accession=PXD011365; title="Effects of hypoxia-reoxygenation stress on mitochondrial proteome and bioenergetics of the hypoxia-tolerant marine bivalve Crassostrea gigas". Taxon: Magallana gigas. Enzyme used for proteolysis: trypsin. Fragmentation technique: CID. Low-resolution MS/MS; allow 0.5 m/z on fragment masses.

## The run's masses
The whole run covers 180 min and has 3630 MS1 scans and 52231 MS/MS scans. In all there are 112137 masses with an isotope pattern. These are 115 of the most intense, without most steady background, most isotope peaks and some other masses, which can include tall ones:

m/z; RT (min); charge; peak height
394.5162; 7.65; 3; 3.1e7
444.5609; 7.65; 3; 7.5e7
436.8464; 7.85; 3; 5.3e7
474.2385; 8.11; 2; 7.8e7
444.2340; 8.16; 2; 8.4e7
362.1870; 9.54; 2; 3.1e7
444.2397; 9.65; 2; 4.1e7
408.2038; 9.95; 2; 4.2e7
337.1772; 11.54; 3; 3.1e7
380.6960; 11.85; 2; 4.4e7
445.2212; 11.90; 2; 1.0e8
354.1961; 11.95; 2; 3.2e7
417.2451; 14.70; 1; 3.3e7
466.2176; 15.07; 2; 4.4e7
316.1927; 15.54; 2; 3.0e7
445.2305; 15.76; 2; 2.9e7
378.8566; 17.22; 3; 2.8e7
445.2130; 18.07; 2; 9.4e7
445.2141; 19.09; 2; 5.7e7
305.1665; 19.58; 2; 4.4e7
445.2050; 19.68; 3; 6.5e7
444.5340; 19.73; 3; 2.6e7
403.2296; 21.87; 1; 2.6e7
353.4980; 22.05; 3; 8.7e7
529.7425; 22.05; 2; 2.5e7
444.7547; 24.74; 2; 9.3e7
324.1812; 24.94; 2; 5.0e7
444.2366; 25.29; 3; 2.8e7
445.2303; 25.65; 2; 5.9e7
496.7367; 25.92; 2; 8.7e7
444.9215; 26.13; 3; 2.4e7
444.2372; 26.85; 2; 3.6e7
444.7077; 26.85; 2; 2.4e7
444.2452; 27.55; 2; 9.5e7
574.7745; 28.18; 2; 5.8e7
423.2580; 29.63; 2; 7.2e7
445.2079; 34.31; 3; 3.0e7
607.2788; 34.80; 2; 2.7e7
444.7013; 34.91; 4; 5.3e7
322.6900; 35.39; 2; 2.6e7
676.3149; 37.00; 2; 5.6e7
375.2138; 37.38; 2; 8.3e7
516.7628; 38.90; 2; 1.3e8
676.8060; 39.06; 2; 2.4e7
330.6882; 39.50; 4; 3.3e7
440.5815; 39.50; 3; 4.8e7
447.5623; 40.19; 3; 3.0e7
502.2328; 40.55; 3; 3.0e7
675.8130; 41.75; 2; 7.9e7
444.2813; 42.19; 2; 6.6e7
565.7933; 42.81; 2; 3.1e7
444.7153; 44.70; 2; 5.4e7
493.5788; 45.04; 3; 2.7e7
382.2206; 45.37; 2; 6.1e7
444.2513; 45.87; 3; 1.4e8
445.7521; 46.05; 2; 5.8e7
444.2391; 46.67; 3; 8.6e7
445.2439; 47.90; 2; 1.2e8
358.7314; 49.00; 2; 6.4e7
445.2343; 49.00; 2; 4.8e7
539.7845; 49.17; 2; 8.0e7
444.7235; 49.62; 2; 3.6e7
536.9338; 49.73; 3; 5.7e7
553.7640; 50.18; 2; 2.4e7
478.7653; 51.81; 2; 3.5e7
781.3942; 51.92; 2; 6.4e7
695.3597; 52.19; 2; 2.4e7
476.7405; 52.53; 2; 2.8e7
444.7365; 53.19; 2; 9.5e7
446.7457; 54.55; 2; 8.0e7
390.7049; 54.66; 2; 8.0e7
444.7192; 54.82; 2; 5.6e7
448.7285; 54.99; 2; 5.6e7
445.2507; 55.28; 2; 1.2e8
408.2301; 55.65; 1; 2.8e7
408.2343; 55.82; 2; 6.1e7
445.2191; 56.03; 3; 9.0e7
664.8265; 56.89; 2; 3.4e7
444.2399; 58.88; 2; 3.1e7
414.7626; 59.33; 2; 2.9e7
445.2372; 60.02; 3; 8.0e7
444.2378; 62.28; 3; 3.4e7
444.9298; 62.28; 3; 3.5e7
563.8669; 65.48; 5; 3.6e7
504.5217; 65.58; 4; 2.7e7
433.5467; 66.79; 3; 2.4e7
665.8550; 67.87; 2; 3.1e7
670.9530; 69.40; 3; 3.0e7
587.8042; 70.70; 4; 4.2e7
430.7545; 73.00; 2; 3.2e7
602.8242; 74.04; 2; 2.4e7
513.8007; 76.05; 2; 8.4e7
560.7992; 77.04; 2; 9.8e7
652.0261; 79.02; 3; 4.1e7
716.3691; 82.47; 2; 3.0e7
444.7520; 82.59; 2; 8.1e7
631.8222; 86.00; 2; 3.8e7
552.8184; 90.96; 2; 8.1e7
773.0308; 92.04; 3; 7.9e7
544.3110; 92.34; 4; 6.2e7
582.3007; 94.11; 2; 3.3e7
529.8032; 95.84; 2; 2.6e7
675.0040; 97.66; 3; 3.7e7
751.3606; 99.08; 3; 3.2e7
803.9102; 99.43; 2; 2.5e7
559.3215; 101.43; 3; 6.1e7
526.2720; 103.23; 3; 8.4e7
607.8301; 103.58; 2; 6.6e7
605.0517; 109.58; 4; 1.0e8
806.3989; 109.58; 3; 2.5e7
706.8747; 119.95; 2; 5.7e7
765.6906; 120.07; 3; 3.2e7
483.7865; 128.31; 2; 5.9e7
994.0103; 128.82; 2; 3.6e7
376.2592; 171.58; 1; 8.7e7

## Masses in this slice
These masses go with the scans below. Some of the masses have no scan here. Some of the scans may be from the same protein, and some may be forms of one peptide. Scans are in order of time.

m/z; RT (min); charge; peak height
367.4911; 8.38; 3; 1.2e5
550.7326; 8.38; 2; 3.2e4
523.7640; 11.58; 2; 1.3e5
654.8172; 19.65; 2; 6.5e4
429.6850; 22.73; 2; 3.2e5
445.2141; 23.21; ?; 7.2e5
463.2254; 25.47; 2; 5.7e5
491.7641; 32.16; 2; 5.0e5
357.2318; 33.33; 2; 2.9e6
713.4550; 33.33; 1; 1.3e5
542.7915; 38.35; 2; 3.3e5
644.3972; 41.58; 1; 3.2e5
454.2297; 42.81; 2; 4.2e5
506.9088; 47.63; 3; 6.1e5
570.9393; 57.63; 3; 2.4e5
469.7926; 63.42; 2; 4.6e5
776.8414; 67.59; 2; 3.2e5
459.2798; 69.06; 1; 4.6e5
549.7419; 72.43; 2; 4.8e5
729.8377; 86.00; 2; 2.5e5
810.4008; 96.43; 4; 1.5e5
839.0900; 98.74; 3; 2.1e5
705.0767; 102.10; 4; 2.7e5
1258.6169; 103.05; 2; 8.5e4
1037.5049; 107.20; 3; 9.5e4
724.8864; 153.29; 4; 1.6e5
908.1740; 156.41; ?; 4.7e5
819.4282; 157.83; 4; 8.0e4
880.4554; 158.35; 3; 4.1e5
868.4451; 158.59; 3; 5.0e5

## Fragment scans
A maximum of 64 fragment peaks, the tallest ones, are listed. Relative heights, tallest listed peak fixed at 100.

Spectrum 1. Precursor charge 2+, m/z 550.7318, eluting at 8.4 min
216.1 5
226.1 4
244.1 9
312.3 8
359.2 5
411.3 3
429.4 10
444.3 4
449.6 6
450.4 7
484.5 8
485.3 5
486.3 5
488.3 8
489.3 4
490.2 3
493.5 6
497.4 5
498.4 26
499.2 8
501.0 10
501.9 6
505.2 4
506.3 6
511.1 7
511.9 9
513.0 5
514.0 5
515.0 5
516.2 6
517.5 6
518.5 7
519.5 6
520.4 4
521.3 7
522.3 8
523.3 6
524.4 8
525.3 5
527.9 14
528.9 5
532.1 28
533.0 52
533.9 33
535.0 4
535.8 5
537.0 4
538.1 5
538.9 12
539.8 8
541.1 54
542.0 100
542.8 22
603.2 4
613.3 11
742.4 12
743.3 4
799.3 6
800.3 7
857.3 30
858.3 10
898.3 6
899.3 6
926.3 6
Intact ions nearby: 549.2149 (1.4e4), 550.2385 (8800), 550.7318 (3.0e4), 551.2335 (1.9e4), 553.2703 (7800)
Sequences that fit:
1. NEDEDSVHR: high
Marked peaks: 216.1 [a2], 226.1 [b2-H2O], 244.1 [b2], 312.3 [y2], 359.2 [b3], 411.3 [y3], 429.4 [y7^2], 488.3 [b4], 498.4 [y4], 542.0 [p-H2O^2], 603.2 [b5], 613.3 [y5], 742.4 [y6], 743.3 [y6 iso1], 857.3 [y7], 858.3 [y7 iso1], 926.3 [b8]

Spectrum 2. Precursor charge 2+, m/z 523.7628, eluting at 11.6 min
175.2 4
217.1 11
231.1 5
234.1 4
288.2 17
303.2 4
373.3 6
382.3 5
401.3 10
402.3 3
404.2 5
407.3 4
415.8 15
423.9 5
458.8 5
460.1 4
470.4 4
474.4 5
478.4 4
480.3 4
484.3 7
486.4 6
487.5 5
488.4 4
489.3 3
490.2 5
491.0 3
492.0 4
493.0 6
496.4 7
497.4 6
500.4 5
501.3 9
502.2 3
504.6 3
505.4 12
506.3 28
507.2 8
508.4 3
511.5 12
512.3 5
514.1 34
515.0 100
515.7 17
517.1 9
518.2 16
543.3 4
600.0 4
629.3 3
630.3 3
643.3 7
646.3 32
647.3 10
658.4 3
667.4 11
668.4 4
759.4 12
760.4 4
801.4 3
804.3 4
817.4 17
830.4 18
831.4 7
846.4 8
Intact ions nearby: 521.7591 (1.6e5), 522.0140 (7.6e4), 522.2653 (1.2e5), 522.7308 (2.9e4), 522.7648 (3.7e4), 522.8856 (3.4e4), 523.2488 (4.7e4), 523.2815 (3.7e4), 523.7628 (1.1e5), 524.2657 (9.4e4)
Sequences that fit:
1. SEALQNTQR: high
Marked peaks: 175.2 [y1], 217.1 [b2], 288.2 [b3], 303.2 [y2], 401.3 [b4], 402.3 [b4 iso1], 404.2 [y3], 415.8 [y7^2], 501.3 [y4-NH3 or a5], 515.0 [p-H2O^2], 515.7 [p-NH3^2], 518.2 [y4], 629.3 [y5-NH3], 643.3 [b6], 646.3 [y5], 647.3 [y5 iso1], 759.4 [y6], 760.4 [y6 iso1], 830.4 [y7], 831.4 [y7 iso1]

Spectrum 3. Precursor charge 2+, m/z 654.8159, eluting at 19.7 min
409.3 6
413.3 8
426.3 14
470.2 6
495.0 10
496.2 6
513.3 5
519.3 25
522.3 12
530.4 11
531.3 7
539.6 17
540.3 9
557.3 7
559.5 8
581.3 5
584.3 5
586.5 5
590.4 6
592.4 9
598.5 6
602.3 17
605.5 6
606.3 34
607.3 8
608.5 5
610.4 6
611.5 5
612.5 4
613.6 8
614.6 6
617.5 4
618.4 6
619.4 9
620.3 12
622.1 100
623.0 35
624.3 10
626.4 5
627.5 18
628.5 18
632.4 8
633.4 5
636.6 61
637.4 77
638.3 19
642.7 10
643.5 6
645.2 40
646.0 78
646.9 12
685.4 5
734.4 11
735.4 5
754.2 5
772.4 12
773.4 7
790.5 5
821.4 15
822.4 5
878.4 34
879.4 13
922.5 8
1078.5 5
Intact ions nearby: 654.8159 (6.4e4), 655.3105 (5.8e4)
Sequences that fit:
1. ETSLGSQSPSTSK: high
Marked peaks: 413.3 [b4-H2O], 470.2 [b5-H2O], 519.3 [y5], 557.3 [b6-H2O], 590.4 [y12^2], 606.3 [y6], 607.3 [y6 iso1], 646.0 [p-H2O^2], 685.4 [b7-H2O], 734.4 [y7], 735.4 [y7 iso1], 772.4 [b8-H2O], 790.5 [b8], 821.4 [y8], 822.4 [y8 iso1], 878.4 [y9], 879.4 [y9 iso1], 1078.5 [y11]

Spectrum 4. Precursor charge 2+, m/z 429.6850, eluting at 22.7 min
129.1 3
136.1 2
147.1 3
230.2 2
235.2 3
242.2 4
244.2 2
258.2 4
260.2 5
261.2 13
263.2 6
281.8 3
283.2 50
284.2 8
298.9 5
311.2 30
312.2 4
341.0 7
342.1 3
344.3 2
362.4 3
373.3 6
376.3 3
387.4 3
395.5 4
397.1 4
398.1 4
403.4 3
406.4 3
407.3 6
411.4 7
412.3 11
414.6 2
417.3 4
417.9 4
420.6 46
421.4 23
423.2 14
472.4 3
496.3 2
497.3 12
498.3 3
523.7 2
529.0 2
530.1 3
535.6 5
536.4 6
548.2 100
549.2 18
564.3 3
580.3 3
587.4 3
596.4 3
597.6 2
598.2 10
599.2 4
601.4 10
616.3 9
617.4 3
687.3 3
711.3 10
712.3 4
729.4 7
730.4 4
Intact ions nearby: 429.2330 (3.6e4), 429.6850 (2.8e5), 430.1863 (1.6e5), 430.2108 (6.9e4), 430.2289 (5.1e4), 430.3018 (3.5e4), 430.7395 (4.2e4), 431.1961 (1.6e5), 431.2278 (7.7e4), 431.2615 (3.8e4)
Sequences that fit:
1. FYDGDNK: medium
Marked peaks: 129.1 [y1-H2O], 136.1 [imm Y], 147.1 [y1], 261.2 [y2], 283.2 [a2], 311.2 [b2], 376.3 [y3], 398.1 [a3], 420.6 [p-H2O^2], 548.2 [y5], 549.2 [y5 iso1], 598.2 [b5], 599.2 [b5 iso1], 711.3 [y6]

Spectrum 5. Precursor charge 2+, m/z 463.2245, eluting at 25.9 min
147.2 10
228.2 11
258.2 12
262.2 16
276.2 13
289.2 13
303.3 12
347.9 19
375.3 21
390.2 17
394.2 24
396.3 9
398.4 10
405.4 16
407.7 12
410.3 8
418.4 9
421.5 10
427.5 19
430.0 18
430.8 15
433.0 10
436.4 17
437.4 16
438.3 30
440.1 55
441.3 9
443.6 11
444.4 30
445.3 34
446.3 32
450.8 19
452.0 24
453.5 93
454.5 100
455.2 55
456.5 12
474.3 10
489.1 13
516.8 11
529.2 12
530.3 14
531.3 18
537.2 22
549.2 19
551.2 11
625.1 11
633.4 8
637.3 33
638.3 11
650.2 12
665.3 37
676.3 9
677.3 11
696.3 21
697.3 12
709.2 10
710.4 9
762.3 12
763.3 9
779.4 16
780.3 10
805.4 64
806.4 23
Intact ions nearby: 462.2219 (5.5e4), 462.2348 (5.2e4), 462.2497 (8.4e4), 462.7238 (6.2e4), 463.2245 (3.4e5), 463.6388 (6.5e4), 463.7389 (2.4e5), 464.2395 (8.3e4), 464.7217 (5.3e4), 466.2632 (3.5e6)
Sequences that fit:
1. C(pam)NYVVEK: medium
Marked peaks: 147.2 [y1], 276.2 [y2], 289.2 [b2], 375.3 [y3], 452.0 [b3], 454.5 [p-H2O^2], 474.3 [y4], 551.2 [b4], 637.3 [y5], 638.3 [y5 iso1], 650.2 [b5], 762.3 [b6-NH3], 779.4 [b6], 780.3 [b6 iso1]

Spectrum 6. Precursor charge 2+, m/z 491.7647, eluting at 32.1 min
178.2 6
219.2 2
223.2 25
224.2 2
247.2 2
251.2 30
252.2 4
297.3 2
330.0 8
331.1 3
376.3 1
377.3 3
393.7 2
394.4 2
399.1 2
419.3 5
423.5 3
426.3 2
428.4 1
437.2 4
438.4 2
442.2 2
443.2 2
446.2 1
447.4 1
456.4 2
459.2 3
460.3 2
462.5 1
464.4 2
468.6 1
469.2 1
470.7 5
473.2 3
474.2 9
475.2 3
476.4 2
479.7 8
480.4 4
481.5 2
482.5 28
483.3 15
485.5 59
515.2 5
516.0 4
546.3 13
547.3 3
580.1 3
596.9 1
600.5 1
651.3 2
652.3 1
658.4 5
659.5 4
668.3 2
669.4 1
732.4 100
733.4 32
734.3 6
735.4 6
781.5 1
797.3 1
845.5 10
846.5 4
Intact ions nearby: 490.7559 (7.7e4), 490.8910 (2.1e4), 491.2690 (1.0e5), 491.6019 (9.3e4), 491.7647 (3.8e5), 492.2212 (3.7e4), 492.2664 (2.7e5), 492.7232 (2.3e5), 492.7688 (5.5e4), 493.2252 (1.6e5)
Sequences that fit:
1. HIWSQGVR: high
Marked peaks: 223.2 [a2], 251.2 [b2], 419.3 [b3-H2O], 437.2 [b3], 438.4 [b3 iso1], 459.2 [y4], 482.5 [p-H2O^2], 546.3 [y5], 547.3 [y5 iso1], 732.4 [y6], 733.4 [y6 iso1], 845.5 [y7], 846.5 [y7 iso1]

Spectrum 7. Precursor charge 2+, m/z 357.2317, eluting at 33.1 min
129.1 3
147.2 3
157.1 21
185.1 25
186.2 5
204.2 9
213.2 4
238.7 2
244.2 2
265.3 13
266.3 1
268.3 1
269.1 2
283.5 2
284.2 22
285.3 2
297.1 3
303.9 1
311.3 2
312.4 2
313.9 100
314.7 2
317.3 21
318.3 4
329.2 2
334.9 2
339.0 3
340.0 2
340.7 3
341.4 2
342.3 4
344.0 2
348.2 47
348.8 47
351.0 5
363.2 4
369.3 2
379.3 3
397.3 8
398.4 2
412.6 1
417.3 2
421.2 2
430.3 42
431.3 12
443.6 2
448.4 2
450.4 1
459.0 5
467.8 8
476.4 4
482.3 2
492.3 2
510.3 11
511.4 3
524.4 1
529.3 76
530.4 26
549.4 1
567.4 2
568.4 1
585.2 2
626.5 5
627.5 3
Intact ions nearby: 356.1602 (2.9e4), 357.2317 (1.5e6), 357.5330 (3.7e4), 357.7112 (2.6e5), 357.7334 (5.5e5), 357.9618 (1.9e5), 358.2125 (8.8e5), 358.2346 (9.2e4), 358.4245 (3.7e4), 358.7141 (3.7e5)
Sequences that fit:
1. SPVILGK: high
Marked peaks: 129.1 [y1-H2O], 147.2 [y1], 157.1 [a2], 185.1 [b2], 204.2 [y2], 265.3 [y5^2], 284.2 [b3], 313.9 [y6^2], 317.3 [y3], 348.2 [p-H2O^2], 369.3 [a4], 379.3 [b4-H2O], 397.3 [b4], 398.4 [b4 iso1], 430.3 [y4], 431.3 [y4 iso1], 510.3 [b5], 529.3 [y5], 530.4 [y5 iso1], 626.5 [y6]

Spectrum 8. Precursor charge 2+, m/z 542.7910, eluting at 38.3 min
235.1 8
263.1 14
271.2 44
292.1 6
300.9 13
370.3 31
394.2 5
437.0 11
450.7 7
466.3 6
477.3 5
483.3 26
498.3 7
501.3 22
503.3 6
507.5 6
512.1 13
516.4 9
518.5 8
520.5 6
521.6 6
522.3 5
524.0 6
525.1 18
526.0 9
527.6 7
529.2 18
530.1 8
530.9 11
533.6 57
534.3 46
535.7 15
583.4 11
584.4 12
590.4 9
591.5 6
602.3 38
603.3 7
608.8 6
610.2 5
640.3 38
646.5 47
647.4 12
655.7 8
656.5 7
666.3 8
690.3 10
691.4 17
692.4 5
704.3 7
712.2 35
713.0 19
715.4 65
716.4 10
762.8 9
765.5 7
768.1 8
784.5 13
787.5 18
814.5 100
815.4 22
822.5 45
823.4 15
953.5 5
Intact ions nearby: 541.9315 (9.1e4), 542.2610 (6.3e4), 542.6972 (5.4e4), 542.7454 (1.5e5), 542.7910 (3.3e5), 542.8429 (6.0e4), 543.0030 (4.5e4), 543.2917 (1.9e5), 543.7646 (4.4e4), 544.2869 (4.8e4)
Sequences that fit:
1. NGVVITPDNR: fairly high
Marked peaks: 271.2 [b3], 370.3 [b4], 466.3 [b5-NH3], 483.3 [b5], 501.3 [y4], 533.6 [p-H2O^2], 584.4 [b6], 602.3 [y5], 603.3 [y5 iso1], 715.4 [y6], 716.4 [y6 iso1], 814.5 [y7], 815.4 [y7 iso1], 953.5 [y9-NH3]

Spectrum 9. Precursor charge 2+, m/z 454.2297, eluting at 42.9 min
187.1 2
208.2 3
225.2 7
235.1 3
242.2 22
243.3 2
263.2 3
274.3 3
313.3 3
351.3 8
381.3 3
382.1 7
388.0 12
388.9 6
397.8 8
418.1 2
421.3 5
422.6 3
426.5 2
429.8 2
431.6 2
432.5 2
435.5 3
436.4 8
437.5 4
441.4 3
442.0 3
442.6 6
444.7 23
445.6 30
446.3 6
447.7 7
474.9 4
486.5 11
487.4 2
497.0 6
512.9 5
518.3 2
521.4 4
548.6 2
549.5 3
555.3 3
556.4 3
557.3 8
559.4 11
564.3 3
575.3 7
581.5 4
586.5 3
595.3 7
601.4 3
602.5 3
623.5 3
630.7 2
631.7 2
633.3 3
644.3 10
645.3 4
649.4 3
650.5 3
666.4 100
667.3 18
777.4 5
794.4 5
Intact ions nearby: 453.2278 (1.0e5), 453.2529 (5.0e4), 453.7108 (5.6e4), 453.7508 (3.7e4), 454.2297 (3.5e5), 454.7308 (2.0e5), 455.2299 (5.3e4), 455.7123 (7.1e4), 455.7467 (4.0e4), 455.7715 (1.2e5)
Sequences that fit:
1. IQAEDFGK: high
Marked peaks: 225.2 [b2-NH3], 242.2 [b2], 313.3 [b3], 351.3 [y3], 445.6 [p-H2O^2], 557.3 [b5], 595.3 [y5], 666.4 [y6], 667.3 [y6 iso1], 777.4 [y7-NH3], 794.4 [y7]

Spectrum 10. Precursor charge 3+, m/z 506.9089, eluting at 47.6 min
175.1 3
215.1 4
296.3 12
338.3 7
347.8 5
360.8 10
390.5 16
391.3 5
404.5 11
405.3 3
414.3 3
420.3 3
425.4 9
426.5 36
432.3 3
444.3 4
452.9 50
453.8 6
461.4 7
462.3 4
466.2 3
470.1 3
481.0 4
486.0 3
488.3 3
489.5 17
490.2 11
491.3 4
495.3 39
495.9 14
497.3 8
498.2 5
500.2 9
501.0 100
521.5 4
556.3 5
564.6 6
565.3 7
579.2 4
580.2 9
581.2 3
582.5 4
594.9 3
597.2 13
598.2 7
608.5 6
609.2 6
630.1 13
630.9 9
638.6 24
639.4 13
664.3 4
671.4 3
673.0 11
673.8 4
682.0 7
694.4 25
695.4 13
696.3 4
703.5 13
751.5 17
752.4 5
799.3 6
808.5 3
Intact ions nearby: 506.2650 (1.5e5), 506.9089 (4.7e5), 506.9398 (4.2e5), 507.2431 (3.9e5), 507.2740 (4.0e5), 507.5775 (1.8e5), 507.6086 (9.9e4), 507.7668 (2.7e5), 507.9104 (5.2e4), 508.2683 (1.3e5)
Sequences that fit: no reliable match

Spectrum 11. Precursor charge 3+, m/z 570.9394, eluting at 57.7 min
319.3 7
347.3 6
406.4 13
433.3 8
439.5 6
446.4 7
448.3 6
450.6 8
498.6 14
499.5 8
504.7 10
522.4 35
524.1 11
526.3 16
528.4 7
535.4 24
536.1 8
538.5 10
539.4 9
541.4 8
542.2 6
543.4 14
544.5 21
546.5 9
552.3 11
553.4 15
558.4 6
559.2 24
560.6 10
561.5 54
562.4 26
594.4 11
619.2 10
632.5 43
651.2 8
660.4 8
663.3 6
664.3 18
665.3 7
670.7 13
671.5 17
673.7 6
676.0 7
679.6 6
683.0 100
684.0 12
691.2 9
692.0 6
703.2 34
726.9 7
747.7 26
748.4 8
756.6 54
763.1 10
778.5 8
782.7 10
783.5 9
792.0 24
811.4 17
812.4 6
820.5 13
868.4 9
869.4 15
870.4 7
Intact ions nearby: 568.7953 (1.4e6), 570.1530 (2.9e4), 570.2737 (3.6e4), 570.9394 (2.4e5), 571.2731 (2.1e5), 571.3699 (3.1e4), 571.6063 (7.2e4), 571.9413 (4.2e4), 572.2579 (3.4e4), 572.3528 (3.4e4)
Sequences that fit:
1. AGAFTIVC(cam)GSKEEADR: high
Marked peaks: 347.3 [b4], 439.5 [b9^2], 446.4 [y8^2], 448.3 [b5], 526.3 [y9^2], 543.4 [b6-H2O], 561.5 [b6], 562.4 [b6 iso1], 619.2 [y5], 632.5 [y11^2], 660.4 [b7], 676.0 [b13^2], 683.0 [y12^2], 756.6 [y13^2], 792.0 [y14^2], 820.5 [b8 or y15^2]

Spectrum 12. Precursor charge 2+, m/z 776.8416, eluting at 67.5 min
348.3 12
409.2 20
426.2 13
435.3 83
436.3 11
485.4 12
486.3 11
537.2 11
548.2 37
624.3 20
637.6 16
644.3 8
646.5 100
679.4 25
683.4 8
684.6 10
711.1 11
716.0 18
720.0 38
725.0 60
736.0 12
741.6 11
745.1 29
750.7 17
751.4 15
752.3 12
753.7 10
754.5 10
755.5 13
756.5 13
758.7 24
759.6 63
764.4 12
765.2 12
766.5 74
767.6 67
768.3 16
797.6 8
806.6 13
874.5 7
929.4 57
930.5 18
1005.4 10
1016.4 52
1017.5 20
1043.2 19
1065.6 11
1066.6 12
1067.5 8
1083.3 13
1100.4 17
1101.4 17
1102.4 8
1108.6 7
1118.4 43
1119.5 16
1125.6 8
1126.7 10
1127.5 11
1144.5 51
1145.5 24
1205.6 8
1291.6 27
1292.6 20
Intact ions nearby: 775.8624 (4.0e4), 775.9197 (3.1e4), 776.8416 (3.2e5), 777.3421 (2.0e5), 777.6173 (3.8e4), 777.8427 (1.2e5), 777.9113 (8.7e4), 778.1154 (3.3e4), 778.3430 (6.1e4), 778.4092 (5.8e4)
Sequences that fit:
1. NFM(ox)QSYSMISSNK: high
Marked peaks: 348.3 [y3], 409.2 [b3], 435.3 [y4], 436.3 [y4 iso1], 537.2 [b4], 548.2 [y5], 624.3 [b5], 646.5 [y11^2], 679.4 [y6], 720.0 [y12^2], 766.5 [y7], 874.5 [b7], 929.4 [y8], 930.5 [y8 iso1], 1005.4 [b8], 1016.4 [y9], 1017.5 [y9 iso1], 1100.4 [b9-H2O], 1101.4 [b9-NH3], 1102.4 [b9-NH3 iso1], 1118.4 [b9], 1119.5 [b9 iso1], 1127.5 [y10-NH3], 1144.5 [y10], 1145.5 [y10 iso1], 1205.6 [b10], 1291.6 [y11]

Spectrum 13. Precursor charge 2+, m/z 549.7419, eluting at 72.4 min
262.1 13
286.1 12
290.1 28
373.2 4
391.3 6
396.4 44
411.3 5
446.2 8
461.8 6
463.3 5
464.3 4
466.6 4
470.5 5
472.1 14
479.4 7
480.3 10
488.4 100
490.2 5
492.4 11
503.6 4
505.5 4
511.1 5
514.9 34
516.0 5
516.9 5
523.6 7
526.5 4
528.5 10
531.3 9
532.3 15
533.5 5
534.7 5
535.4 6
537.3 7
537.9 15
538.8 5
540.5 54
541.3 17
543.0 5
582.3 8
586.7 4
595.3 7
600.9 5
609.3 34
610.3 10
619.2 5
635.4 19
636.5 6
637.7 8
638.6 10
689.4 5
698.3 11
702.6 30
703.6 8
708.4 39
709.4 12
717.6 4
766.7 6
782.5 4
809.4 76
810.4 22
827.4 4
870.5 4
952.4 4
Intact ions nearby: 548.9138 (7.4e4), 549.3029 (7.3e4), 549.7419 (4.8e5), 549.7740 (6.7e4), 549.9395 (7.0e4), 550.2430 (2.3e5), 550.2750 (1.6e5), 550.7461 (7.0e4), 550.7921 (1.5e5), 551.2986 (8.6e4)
Sequences that fit: no reliable match

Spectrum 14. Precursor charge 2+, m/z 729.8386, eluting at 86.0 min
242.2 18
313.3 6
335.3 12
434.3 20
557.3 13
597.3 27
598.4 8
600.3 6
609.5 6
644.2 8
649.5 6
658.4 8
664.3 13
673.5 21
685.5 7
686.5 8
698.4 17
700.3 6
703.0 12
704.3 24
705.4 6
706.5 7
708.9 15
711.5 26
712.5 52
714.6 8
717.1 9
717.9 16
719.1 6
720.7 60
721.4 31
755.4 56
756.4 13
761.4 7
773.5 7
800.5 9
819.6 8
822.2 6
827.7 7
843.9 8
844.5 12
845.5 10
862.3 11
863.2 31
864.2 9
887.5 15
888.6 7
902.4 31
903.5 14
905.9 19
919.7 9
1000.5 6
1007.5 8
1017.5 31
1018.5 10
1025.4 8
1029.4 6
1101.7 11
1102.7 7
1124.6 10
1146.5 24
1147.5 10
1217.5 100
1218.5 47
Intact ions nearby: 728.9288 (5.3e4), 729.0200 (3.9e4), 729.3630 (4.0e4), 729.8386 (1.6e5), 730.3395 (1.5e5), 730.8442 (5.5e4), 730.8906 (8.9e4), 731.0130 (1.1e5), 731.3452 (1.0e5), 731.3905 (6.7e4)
Sequences that fit:
1. IQAEDFGTYVC(cam)R: high
Marked peaks: 242.2 [b2], 313.3 [b3], 335.3 [y2], 434.3 [y3], 557.3 [b5], 597.3 [y4], 598.4 [y4 iso1], 600.3 [y10-H2O^2], 609.5 [y10^2], 664.3 [y11-H2O^2], 673.5 [y11^2], 698.4 [y5], 704.3 [b6], 705.4 [b6 iso1], 720.7 [p-H2O^2], 755.4 [y6], 756.4 [y6 iso1], 761.4 [b7], 862.3 [b8], 902.4 [y7], 903.5 [y7 iso1], 1000.5 [y8-NH3], 1007.5 [b9-H2O], 1017.5 [y8], 1018.5 [y8 iso1], 1025.4 [b9], 1124.6 [b10], 1146.5 [y9], 1147.5 [y9 iso1], 1217.5 [y10], 1218.5 [y10 iso1]

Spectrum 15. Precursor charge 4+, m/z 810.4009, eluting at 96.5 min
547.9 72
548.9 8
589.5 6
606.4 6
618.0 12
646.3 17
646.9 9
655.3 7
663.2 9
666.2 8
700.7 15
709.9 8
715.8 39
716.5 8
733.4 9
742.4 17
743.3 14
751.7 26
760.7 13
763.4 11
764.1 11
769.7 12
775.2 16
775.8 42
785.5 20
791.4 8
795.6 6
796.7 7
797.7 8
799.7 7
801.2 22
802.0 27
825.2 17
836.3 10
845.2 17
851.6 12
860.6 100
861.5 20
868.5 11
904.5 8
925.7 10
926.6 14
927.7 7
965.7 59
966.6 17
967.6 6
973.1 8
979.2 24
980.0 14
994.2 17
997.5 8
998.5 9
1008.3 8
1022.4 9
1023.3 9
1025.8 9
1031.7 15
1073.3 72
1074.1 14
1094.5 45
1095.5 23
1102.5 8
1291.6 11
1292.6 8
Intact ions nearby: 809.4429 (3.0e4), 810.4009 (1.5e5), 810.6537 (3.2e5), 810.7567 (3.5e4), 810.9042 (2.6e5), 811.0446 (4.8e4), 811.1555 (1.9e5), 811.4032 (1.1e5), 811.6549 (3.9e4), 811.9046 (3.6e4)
Sequences that fit:
1. KAEQALTSGNLDKEYAPIGGTPEFC(cam)LETAK: high
Marked peaks: 547.9 [y9^2], 655.3 [y12^2], 715.8 [b21^3], 742.4 [b7], 825.2 [b15^2], 860.6 [b16^2], 965.7 [b18^2], 994.2 [b19^2], 997.5 [y8], 1022.4 [b20^2], 1073.3 [b21^2], 1094.5 [y9], 1095.5 [y9 iso1]

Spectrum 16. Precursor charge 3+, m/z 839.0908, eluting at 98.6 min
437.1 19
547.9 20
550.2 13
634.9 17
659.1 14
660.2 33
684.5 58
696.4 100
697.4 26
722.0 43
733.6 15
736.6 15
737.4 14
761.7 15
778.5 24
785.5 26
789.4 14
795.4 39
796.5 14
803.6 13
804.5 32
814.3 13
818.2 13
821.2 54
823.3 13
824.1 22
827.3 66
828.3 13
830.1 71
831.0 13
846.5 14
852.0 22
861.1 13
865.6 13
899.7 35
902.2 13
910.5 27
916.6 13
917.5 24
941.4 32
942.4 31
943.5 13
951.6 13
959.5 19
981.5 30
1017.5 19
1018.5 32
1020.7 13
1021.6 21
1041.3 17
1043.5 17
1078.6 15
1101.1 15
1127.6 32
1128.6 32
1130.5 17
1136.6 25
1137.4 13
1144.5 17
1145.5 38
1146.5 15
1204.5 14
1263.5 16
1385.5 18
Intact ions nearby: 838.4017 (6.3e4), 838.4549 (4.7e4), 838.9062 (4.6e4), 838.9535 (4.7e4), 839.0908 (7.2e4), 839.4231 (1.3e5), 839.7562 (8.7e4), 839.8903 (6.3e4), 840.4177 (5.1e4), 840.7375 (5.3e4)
Sequences that fit:
1. LTWGGVGNPSSETVSTM(ox)VPLNGAPK: fairly high
Marked peaks: 634.9 [b13-H2O^2], 684.5 [b14-H2O^2], 696.4 [y7], 697.4 [y7 iso1], 778.5 [b16-H2O^2 or y8-NH3], 785.5 [b8], 795.4 [y8], 796.5 [y8 iso1], 852.0 [b17-H2O^2], 861.1 [b17^2], 910.5 [b18^2], 951.6 [y19^2 or b10-H2O], 1043.5 [y10], 1101.1 [b22^2], 1127.6 [b23-H2O^2], 1130.5 [y11], 1136.6 [b23^2], 1385.5 [b14]

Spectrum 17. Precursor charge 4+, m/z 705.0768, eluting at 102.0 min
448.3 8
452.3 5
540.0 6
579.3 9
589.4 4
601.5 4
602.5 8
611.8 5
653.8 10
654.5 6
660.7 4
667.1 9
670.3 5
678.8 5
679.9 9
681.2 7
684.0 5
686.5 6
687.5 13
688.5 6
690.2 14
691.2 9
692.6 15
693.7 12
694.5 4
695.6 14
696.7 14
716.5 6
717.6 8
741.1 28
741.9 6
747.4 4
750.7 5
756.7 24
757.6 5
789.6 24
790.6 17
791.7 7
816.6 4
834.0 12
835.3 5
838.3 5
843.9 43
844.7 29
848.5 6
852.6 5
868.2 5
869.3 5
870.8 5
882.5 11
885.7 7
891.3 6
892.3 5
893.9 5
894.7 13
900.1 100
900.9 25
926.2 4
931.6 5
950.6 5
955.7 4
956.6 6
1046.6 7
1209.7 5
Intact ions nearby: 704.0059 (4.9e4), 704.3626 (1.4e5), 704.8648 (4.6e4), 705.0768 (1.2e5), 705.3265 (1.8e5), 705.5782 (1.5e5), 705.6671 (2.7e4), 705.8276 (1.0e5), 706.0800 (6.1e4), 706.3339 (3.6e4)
Sequences that fit:
1. C(pam)NYVVEKEDSVTWDKEELMWSR: medium
Marked peaks: 448.3 [y3], 452.3 [b3], 579.3 [y4], 692.6 [y5], 741.1 [y11^2], 756.7 [y18^3], 789.6 [y19^3], 834.0 [y13^2], 843.9 [y20^3], 950.6 [y7]

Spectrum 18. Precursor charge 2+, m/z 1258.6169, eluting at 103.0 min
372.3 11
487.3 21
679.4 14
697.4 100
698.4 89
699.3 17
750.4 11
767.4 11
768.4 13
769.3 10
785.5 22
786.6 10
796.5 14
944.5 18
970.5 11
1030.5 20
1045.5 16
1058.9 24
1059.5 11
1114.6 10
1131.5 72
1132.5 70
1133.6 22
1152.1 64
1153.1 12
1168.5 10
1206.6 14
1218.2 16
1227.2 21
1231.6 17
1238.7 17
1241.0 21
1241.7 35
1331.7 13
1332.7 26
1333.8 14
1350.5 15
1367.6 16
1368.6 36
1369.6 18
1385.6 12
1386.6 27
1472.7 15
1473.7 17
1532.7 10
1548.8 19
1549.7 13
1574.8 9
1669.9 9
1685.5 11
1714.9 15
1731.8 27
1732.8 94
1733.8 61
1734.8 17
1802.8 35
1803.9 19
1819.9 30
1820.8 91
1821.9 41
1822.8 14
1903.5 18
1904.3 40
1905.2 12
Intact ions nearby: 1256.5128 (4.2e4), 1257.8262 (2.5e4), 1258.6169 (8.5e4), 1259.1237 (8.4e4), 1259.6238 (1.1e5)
Sequences that fit:
1. LTWGGVGNPSSETVSTM(ox)VPLN(deam)GAPK: fairly high
Marked peaks: 372.3 [y4], 487.3 [y5], 679.4 [y7-H2O], 697.4 [y7], 767.4 [b8-H2O], 768.4 [b8-NH3], 785.5 [b8], 786.6 [b8 iso1], 796.5 [y8], 1058.9 [y22^2], 1114.6 [y11-NH3], 1131.5 [y11], 1168.5 [b12-NH3], 1331.7 [y13], 1367.6 [b14-H2O], 1368.6 [b14-NH3], 1369.6 [b14-NH3 iso1], 1385.6 [b14], 1472.7 [b15], 1714.9 [y17-NH3], 1731.8 [y17], 1802.8 [b18-NH3], 1803.9 [b18-NH3 iso1], 1819.9 [b18]

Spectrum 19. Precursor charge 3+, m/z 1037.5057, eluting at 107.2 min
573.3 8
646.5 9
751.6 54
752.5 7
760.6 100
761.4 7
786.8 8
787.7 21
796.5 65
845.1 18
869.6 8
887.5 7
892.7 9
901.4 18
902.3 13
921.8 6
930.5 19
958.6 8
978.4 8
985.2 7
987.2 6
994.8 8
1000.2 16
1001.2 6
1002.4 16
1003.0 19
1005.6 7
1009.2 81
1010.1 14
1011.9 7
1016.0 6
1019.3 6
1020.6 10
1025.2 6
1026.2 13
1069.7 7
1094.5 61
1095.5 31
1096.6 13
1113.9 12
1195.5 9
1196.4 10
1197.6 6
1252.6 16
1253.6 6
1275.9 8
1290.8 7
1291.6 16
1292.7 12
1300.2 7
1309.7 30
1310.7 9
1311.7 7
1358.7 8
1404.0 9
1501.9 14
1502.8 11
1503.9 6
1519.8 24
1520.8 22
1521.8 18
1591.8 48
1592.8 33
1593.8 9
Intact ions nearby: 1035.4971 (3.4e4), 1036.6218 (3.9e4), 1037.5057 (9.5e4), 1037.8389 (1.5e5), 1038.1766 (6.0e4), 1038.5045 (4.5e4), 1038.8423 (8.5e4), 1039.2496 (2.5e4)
Compared with scan 15, the neutral mass is about 128.08 Da lighter. Shared peaks include scan 15's y9. Moved by the same mass, divided by the ion's charge: that scan's b18^2 to 901.4 (b17^2 here), b20^2 to 958.6 (b19^2 here), b21^2 to 1009.2 (b20^2 here).
Sequences that fit:
1. AEQALTSGNLDKEYAPIGGTPEFC(cam)LETAK: fairly high
Marked peaks: 760.6 [y14^2], 845.1 [b16^2], 901.4 [b17^2], 958.6 [b19^2], 1000.2 [b20-H2O^2], 1009.2 [b20^2], 1094.5 [y9], 1095.5 [y9 iso1], 1195.5 [y10 or b23^2], 1252.6 [y11], 1253.6 [y11 iso1], 1275.9 [b24^2], 1290.8 [y24-H2O^2], 1291.6 [y12-H2O], 1292.7 [y12-H2O iso1], 1309.7 [y12], 1310.7 [y12 iso1], 1519.8 [y14], 1591.8 [b15], 1592.8 [b15 iso1]

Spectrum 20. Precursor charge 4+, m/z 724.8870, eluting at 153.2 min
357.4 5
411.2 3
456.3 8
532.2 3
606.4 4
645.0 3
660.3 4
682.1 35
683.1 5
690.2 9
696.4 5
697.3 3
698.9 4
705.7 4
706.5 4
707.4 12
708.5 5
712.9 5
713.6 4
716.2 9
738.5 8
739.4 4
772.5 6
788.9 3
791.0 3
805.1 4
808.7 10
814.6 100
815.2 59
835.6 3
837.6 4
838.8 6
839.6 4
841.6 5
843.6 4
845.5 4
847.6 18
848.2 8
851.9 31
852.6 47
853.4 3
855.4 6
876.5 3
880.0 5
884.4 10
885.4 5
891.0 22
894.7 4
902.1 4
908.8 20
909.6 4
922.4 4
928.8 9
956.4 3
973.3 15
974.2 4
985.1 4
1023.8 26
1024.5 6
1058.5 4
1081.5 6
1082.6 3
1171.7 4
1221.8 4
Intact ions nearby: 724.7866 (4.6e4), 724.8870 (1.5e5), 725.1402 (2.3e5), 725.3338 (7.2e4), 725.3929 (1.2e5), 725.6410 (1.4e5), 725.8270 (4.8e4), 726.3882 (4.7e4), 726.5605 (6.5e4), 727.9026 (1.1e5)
Sequences that fit:
1. INEVPANITELPNLEHLNLFNNHIK: fairly high
Marked peaks: 357.4 [b3], 456.3 [b4], 690.2 [y11^2], 738.5 [b7], 739.4 [b7 iso1], 772.5 [y6], 808.7 [y21-H2O^3], 814.6 [y21^3], 847.6 [y22^3], 851.9 [y14^2], 884.4 [b16-H2O^2 or b16-NH3^2], 908.8 [y15^2], 928.8 [y24^3], 973.3 [y16^2], 1023.8 [y17^2]

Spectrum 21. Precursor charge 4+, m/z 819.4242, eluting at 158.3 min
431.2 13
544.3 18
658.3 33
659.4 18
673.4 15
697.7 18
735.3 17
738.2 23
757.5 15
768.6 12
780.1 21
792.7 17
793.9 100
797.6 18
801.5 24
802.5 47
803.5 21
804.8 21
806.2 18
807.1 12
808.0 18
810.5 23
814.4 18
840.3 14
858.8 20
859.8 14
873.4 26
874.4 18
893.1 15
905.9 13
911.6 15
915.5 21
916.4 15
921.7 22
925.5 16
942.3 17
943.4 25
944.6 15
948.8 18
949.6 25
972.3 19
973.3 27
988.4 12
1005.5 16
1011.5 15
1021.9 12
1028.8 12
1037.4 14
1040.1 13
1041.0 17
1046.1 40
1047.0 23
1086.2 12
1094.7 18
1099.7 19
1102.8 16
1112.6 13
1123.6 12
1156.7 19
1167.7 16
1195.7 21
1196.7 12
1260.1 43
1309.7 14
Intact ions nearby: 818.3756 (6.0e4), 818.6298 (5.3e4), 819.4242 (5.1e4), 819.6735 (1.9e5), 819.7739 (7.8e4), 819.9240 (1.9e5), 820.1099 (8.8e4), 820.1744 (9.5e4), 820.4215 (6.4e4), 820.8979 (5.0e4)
Sequences that fit:
1. ILDSNKN(deam)GEINFQELINFIEGAGVNLQQR: low
2. ILDSNKNGEIN(deam)FQELINFIEGAGVNLQQR: very low
3. ILDSN(deam)KNGEINFQELINFIEGAGVNLQQR: very low
4. ILDSNKNGEINFQ(deam)ELINFIEGAGVNLQQR: very low
Marked peaks under the best match: 431.2 [y3], 544.3 [y4], 658.3 [y5], 659.4 [y5 iso1], 757.5 [y6], 780.1 [y14^2], 802.5 [b14^2], 814.4 [y7], 915.5 [b16^2], 942.3 [y9], 972.3 [b9 or b17^2], 1046.1 [b18^2], 1102.8 [b19^2], 1195.7 [b21^2], 1260.1 [b23^2]

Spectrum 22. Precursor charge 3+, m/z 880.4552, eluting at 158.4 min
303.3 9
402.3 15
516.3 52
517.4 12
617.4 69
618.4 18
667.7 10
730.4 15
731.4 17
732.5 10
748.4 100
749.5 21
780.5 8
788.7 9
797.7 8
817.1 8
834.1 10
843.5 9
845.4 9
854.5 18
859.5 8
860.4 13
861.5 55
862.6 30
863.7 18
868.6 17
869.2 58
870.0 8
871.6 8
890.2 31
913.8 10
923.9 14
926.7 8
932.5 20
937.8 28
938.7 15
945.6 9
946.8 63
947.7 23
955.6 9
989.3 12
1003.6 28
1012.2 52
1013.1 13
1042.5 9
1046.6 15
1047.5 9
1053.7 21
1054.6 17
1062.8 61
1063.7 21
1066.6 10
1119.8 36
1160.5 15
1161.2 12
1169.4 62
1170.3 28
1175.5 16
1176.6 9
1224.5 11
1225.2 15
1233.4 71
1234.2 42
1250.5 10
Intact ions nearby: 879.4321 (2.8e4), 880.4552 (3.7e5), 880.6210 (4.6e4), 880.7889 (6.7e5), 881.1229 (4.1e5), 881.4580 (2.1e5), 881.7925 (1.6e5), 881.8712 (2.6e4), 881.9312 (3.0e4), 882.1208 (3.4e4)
Sequences that fit:
1. KDIDGLFNYALTLENAIMTNVQR: high
Marked peaks: 303.3 [y2], 402.3 [y3], 516.3 [y4], 517.4 [y4 iso1], 617.4 [y5], 618.4 [y5 iso1], 730.4 [y6-H2O], 731.4 [y6-NH3], 732.5 [y6-NH3 iso1], 748.4 [y6], 749.5 [y6 iso1], 797.7 [b14^2], 843.5 [y7-H2O], 845.4 [b15-H2O^2], 854.5 [b15^2], 861.5 [y7], 862.6 [y7 iso1], 869.2 [y15^2], 890.2 [b16^2], 932.5 [y8], 946.8 [b17^2], 1012.2 [b18^2], 1046.6 [y9], 1047.5 [y9 iso1], 1053.7 [b19-H2O^2], 1062.8 [b19^2], 1066.6 [b9], 1119.8 [b20^2], 1169.4 [b21^2], 1175.5 [y10], 1176.6 [y10 iso1], 1233.4 [b22^2]

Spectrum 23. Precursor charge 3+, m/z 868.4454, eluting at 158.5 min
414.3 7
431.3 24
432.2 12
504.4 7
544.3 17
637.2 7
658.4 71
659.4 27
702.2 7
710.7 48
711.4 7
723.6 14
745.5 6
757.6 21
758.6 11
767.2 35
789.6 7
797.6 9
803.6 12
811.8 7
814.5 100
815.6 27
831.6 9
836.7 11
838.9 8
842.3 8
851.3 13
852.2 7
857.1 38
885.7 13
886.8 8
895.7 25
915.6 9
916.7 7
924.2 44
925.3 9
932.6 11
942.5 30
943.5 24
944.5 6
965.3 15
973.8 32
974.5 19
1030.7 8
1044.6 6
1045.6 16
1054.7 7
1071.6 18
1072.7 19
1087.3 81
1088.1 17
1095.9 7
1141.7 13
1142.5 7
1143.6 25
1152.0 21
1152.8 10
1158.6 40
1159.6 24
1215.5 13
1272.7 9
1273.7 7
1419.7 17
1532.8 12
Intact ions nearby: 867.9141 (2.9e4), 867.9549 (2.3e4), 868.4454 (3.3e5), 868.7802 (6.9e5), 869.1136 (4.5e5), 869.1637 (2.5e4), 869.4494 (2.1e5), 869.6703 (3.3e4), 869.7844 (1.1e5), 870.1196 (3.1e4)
Sequences that fit:
1. NGEINFQELINFIEGAGVNLQQR: high
Marked peaks: 431.3 [y3], 544.3 [y4], 637.2 [b11^2], 658.4 [y5], 659.4 [y5 iso1], 710.7 [b12^2], 723.6 [y13^2], 767.2 [b13^2], 803.6 [b7], 814.5 [y7], 815.6 [y7 iso1], 831.6 [b14^2], 836.7 [y15^2], 885.7 [y8], 886.8 [y8 iso1], 895.7 [b16^2], 924.2 [b17^2], 932.6 [b8], 942.5 [y9], 965.3 [y17^2], 973.8 [b18^2], 1030.7 [b19^2], 1045.6 [b9], 1054.7 [y10-NH3], 1071.6 [y10], 1087.3 [b20^2], 1095.9 [y19^2], 1141.7 [b10-NH3], 1142.5 [b10-NH3 iso1], 1152.0 [y20^2], 1158.6 [b10], 1159.6 [b10 iso1], 1215.5 [b22^2], 1272.7 [b11], 1273.7 [b11 iso1], 1419.7 [b12], 1532.8 [b13]

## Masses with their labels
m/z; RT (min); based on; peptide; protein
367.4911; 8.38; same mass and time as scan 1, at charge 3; NEDEDSVHR; Large ribosomal subunit protein eL31 (A0A8W8L8K5)
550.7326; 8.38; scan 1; NEDEDSVHR; Large ribosomal subunit protein eL31 (A0A8W8L8K5)
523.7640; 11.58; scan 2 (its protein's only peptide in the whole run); SEALQNTQR; Fibroblast growth factor receptor substrate 3 (K1QRA7) (rests on one peptide)
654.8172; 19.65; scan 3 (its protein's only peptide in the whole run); ETSLGSQSPSTSK; Uncharacterized protein (A0A8W8P2P4) (rests on one peptide)
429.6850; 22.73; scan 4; FYDGDNK (uncertain); Basigin (K1Q7U7), if the peptide is right
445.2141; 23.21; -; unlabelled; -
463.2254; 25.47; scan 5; C(pam)NYVVEK (uncertain); Basigin (K1Q7U7), if the peptide is right
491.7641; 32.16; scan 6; HIWSQGVR; Large ribosomal subunit protein eL31 (A0A8W8L8K5)
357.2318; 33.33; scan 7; SPVILGK; Basigin (K1Q7U7)
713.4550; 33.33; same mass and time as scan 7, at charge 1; SPVILGK; Basigin (K1Q7U7)
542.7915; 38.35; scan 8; NGVVITPDNR; Basigin (K1Q7U7)
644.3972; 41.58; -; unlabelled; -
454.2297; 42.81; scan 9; IQAEDFGK; a variant or close relative of Basigin (K1Q7U7)
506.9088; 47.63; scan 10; unlabelled; -
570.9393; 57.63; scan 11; AGAFTIVC(cam)GSKEEADR; Aspartate aminotransferase (A0A8W8JXT7)
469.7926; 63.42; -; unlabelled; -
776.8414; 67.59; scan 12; NFM(ox)QSYSMISSNK; a variant or close relative of Basigin (K1Q7U7)
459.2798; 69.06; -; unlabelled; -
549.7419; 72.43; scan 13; unlabelled; -
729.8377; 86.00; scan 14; IQAEDFGTYVC(cam)R; Basigin (K1Q7U7)
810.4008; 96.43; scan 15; KAEQALTSGNLDKEYAPIGGTPEFC(cam)LETAK; Aspartate aminotransferase (A0A8W8JXT7)
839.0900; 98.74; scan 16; LTWGGVGNPSSETVSTM(ox)VPLNGAPK; Basigin (K1Q7U7)
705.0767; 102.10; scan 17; C(pam)NYVVEKEDSVTWDKEELMWSR (uncertain); Basigin (K1Q7U7), if the peptide is right
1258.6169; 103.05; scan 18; LTWGGVGNPSSETVSTM(ox)VPLN(deam)GAPK; Basigin (K1Q7U7)
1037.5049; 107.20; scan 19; AEQALTSGNLDKEYAPIGGTPEFC(cam)LETAK; Aspartate aminotransferase (A0A8W8JXT7)
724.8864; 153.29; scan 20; INEVPANITELPNLEHLNLFNNHIK; Ras suppressor protein 1 (K1Q3C4)
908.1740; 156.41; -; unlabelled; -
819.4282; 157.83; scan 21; ILDSNKN(deam)GEINFQELINFIEGAGVNLQQR (site uncertain); EF-hand domain-containing protein (A0A8W8MDN1)
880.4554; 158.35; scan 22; KDIDGLFNYALTLENAIMTNVQR; EF-hand domain-containing protein (A0A8W8MDN1)
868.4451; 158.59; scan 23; NGEINFQELINFIEGAGVNLQQR; EF-hand domain-containing protein (A0A8W8MDN1)

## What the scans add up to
- Scans 1 and 6: 2 peptides of Large ribosomal subunit protein eL31 (A0A8W8L8K5, Magallana gigas). These scans cover residues 97-104 and 119-127 of its 151 residues.
- Scans 7, 8, 9, 12, 14, 16 and 18: 6 peptides of Basigin (CGI_10013707, K1Q7U7, Magallana gigas) or of its close relatives. Scans 4, 5 and 17 may belong here too.
- Scans 11, 15 and 19: 3 peptides of Aspartate aminotransferase (A0A8W8JXT7, Magallana gigas). These scans cover residues 81-110 and 287-302 of its 429 residues.
- Scans 21, 22 and 23: 3 peptides of EF-hand domain-containing protein (A0A8W8MDN1, Magallana gigas). These scans cover residues 280-308 and 315-337 of its 405 residues.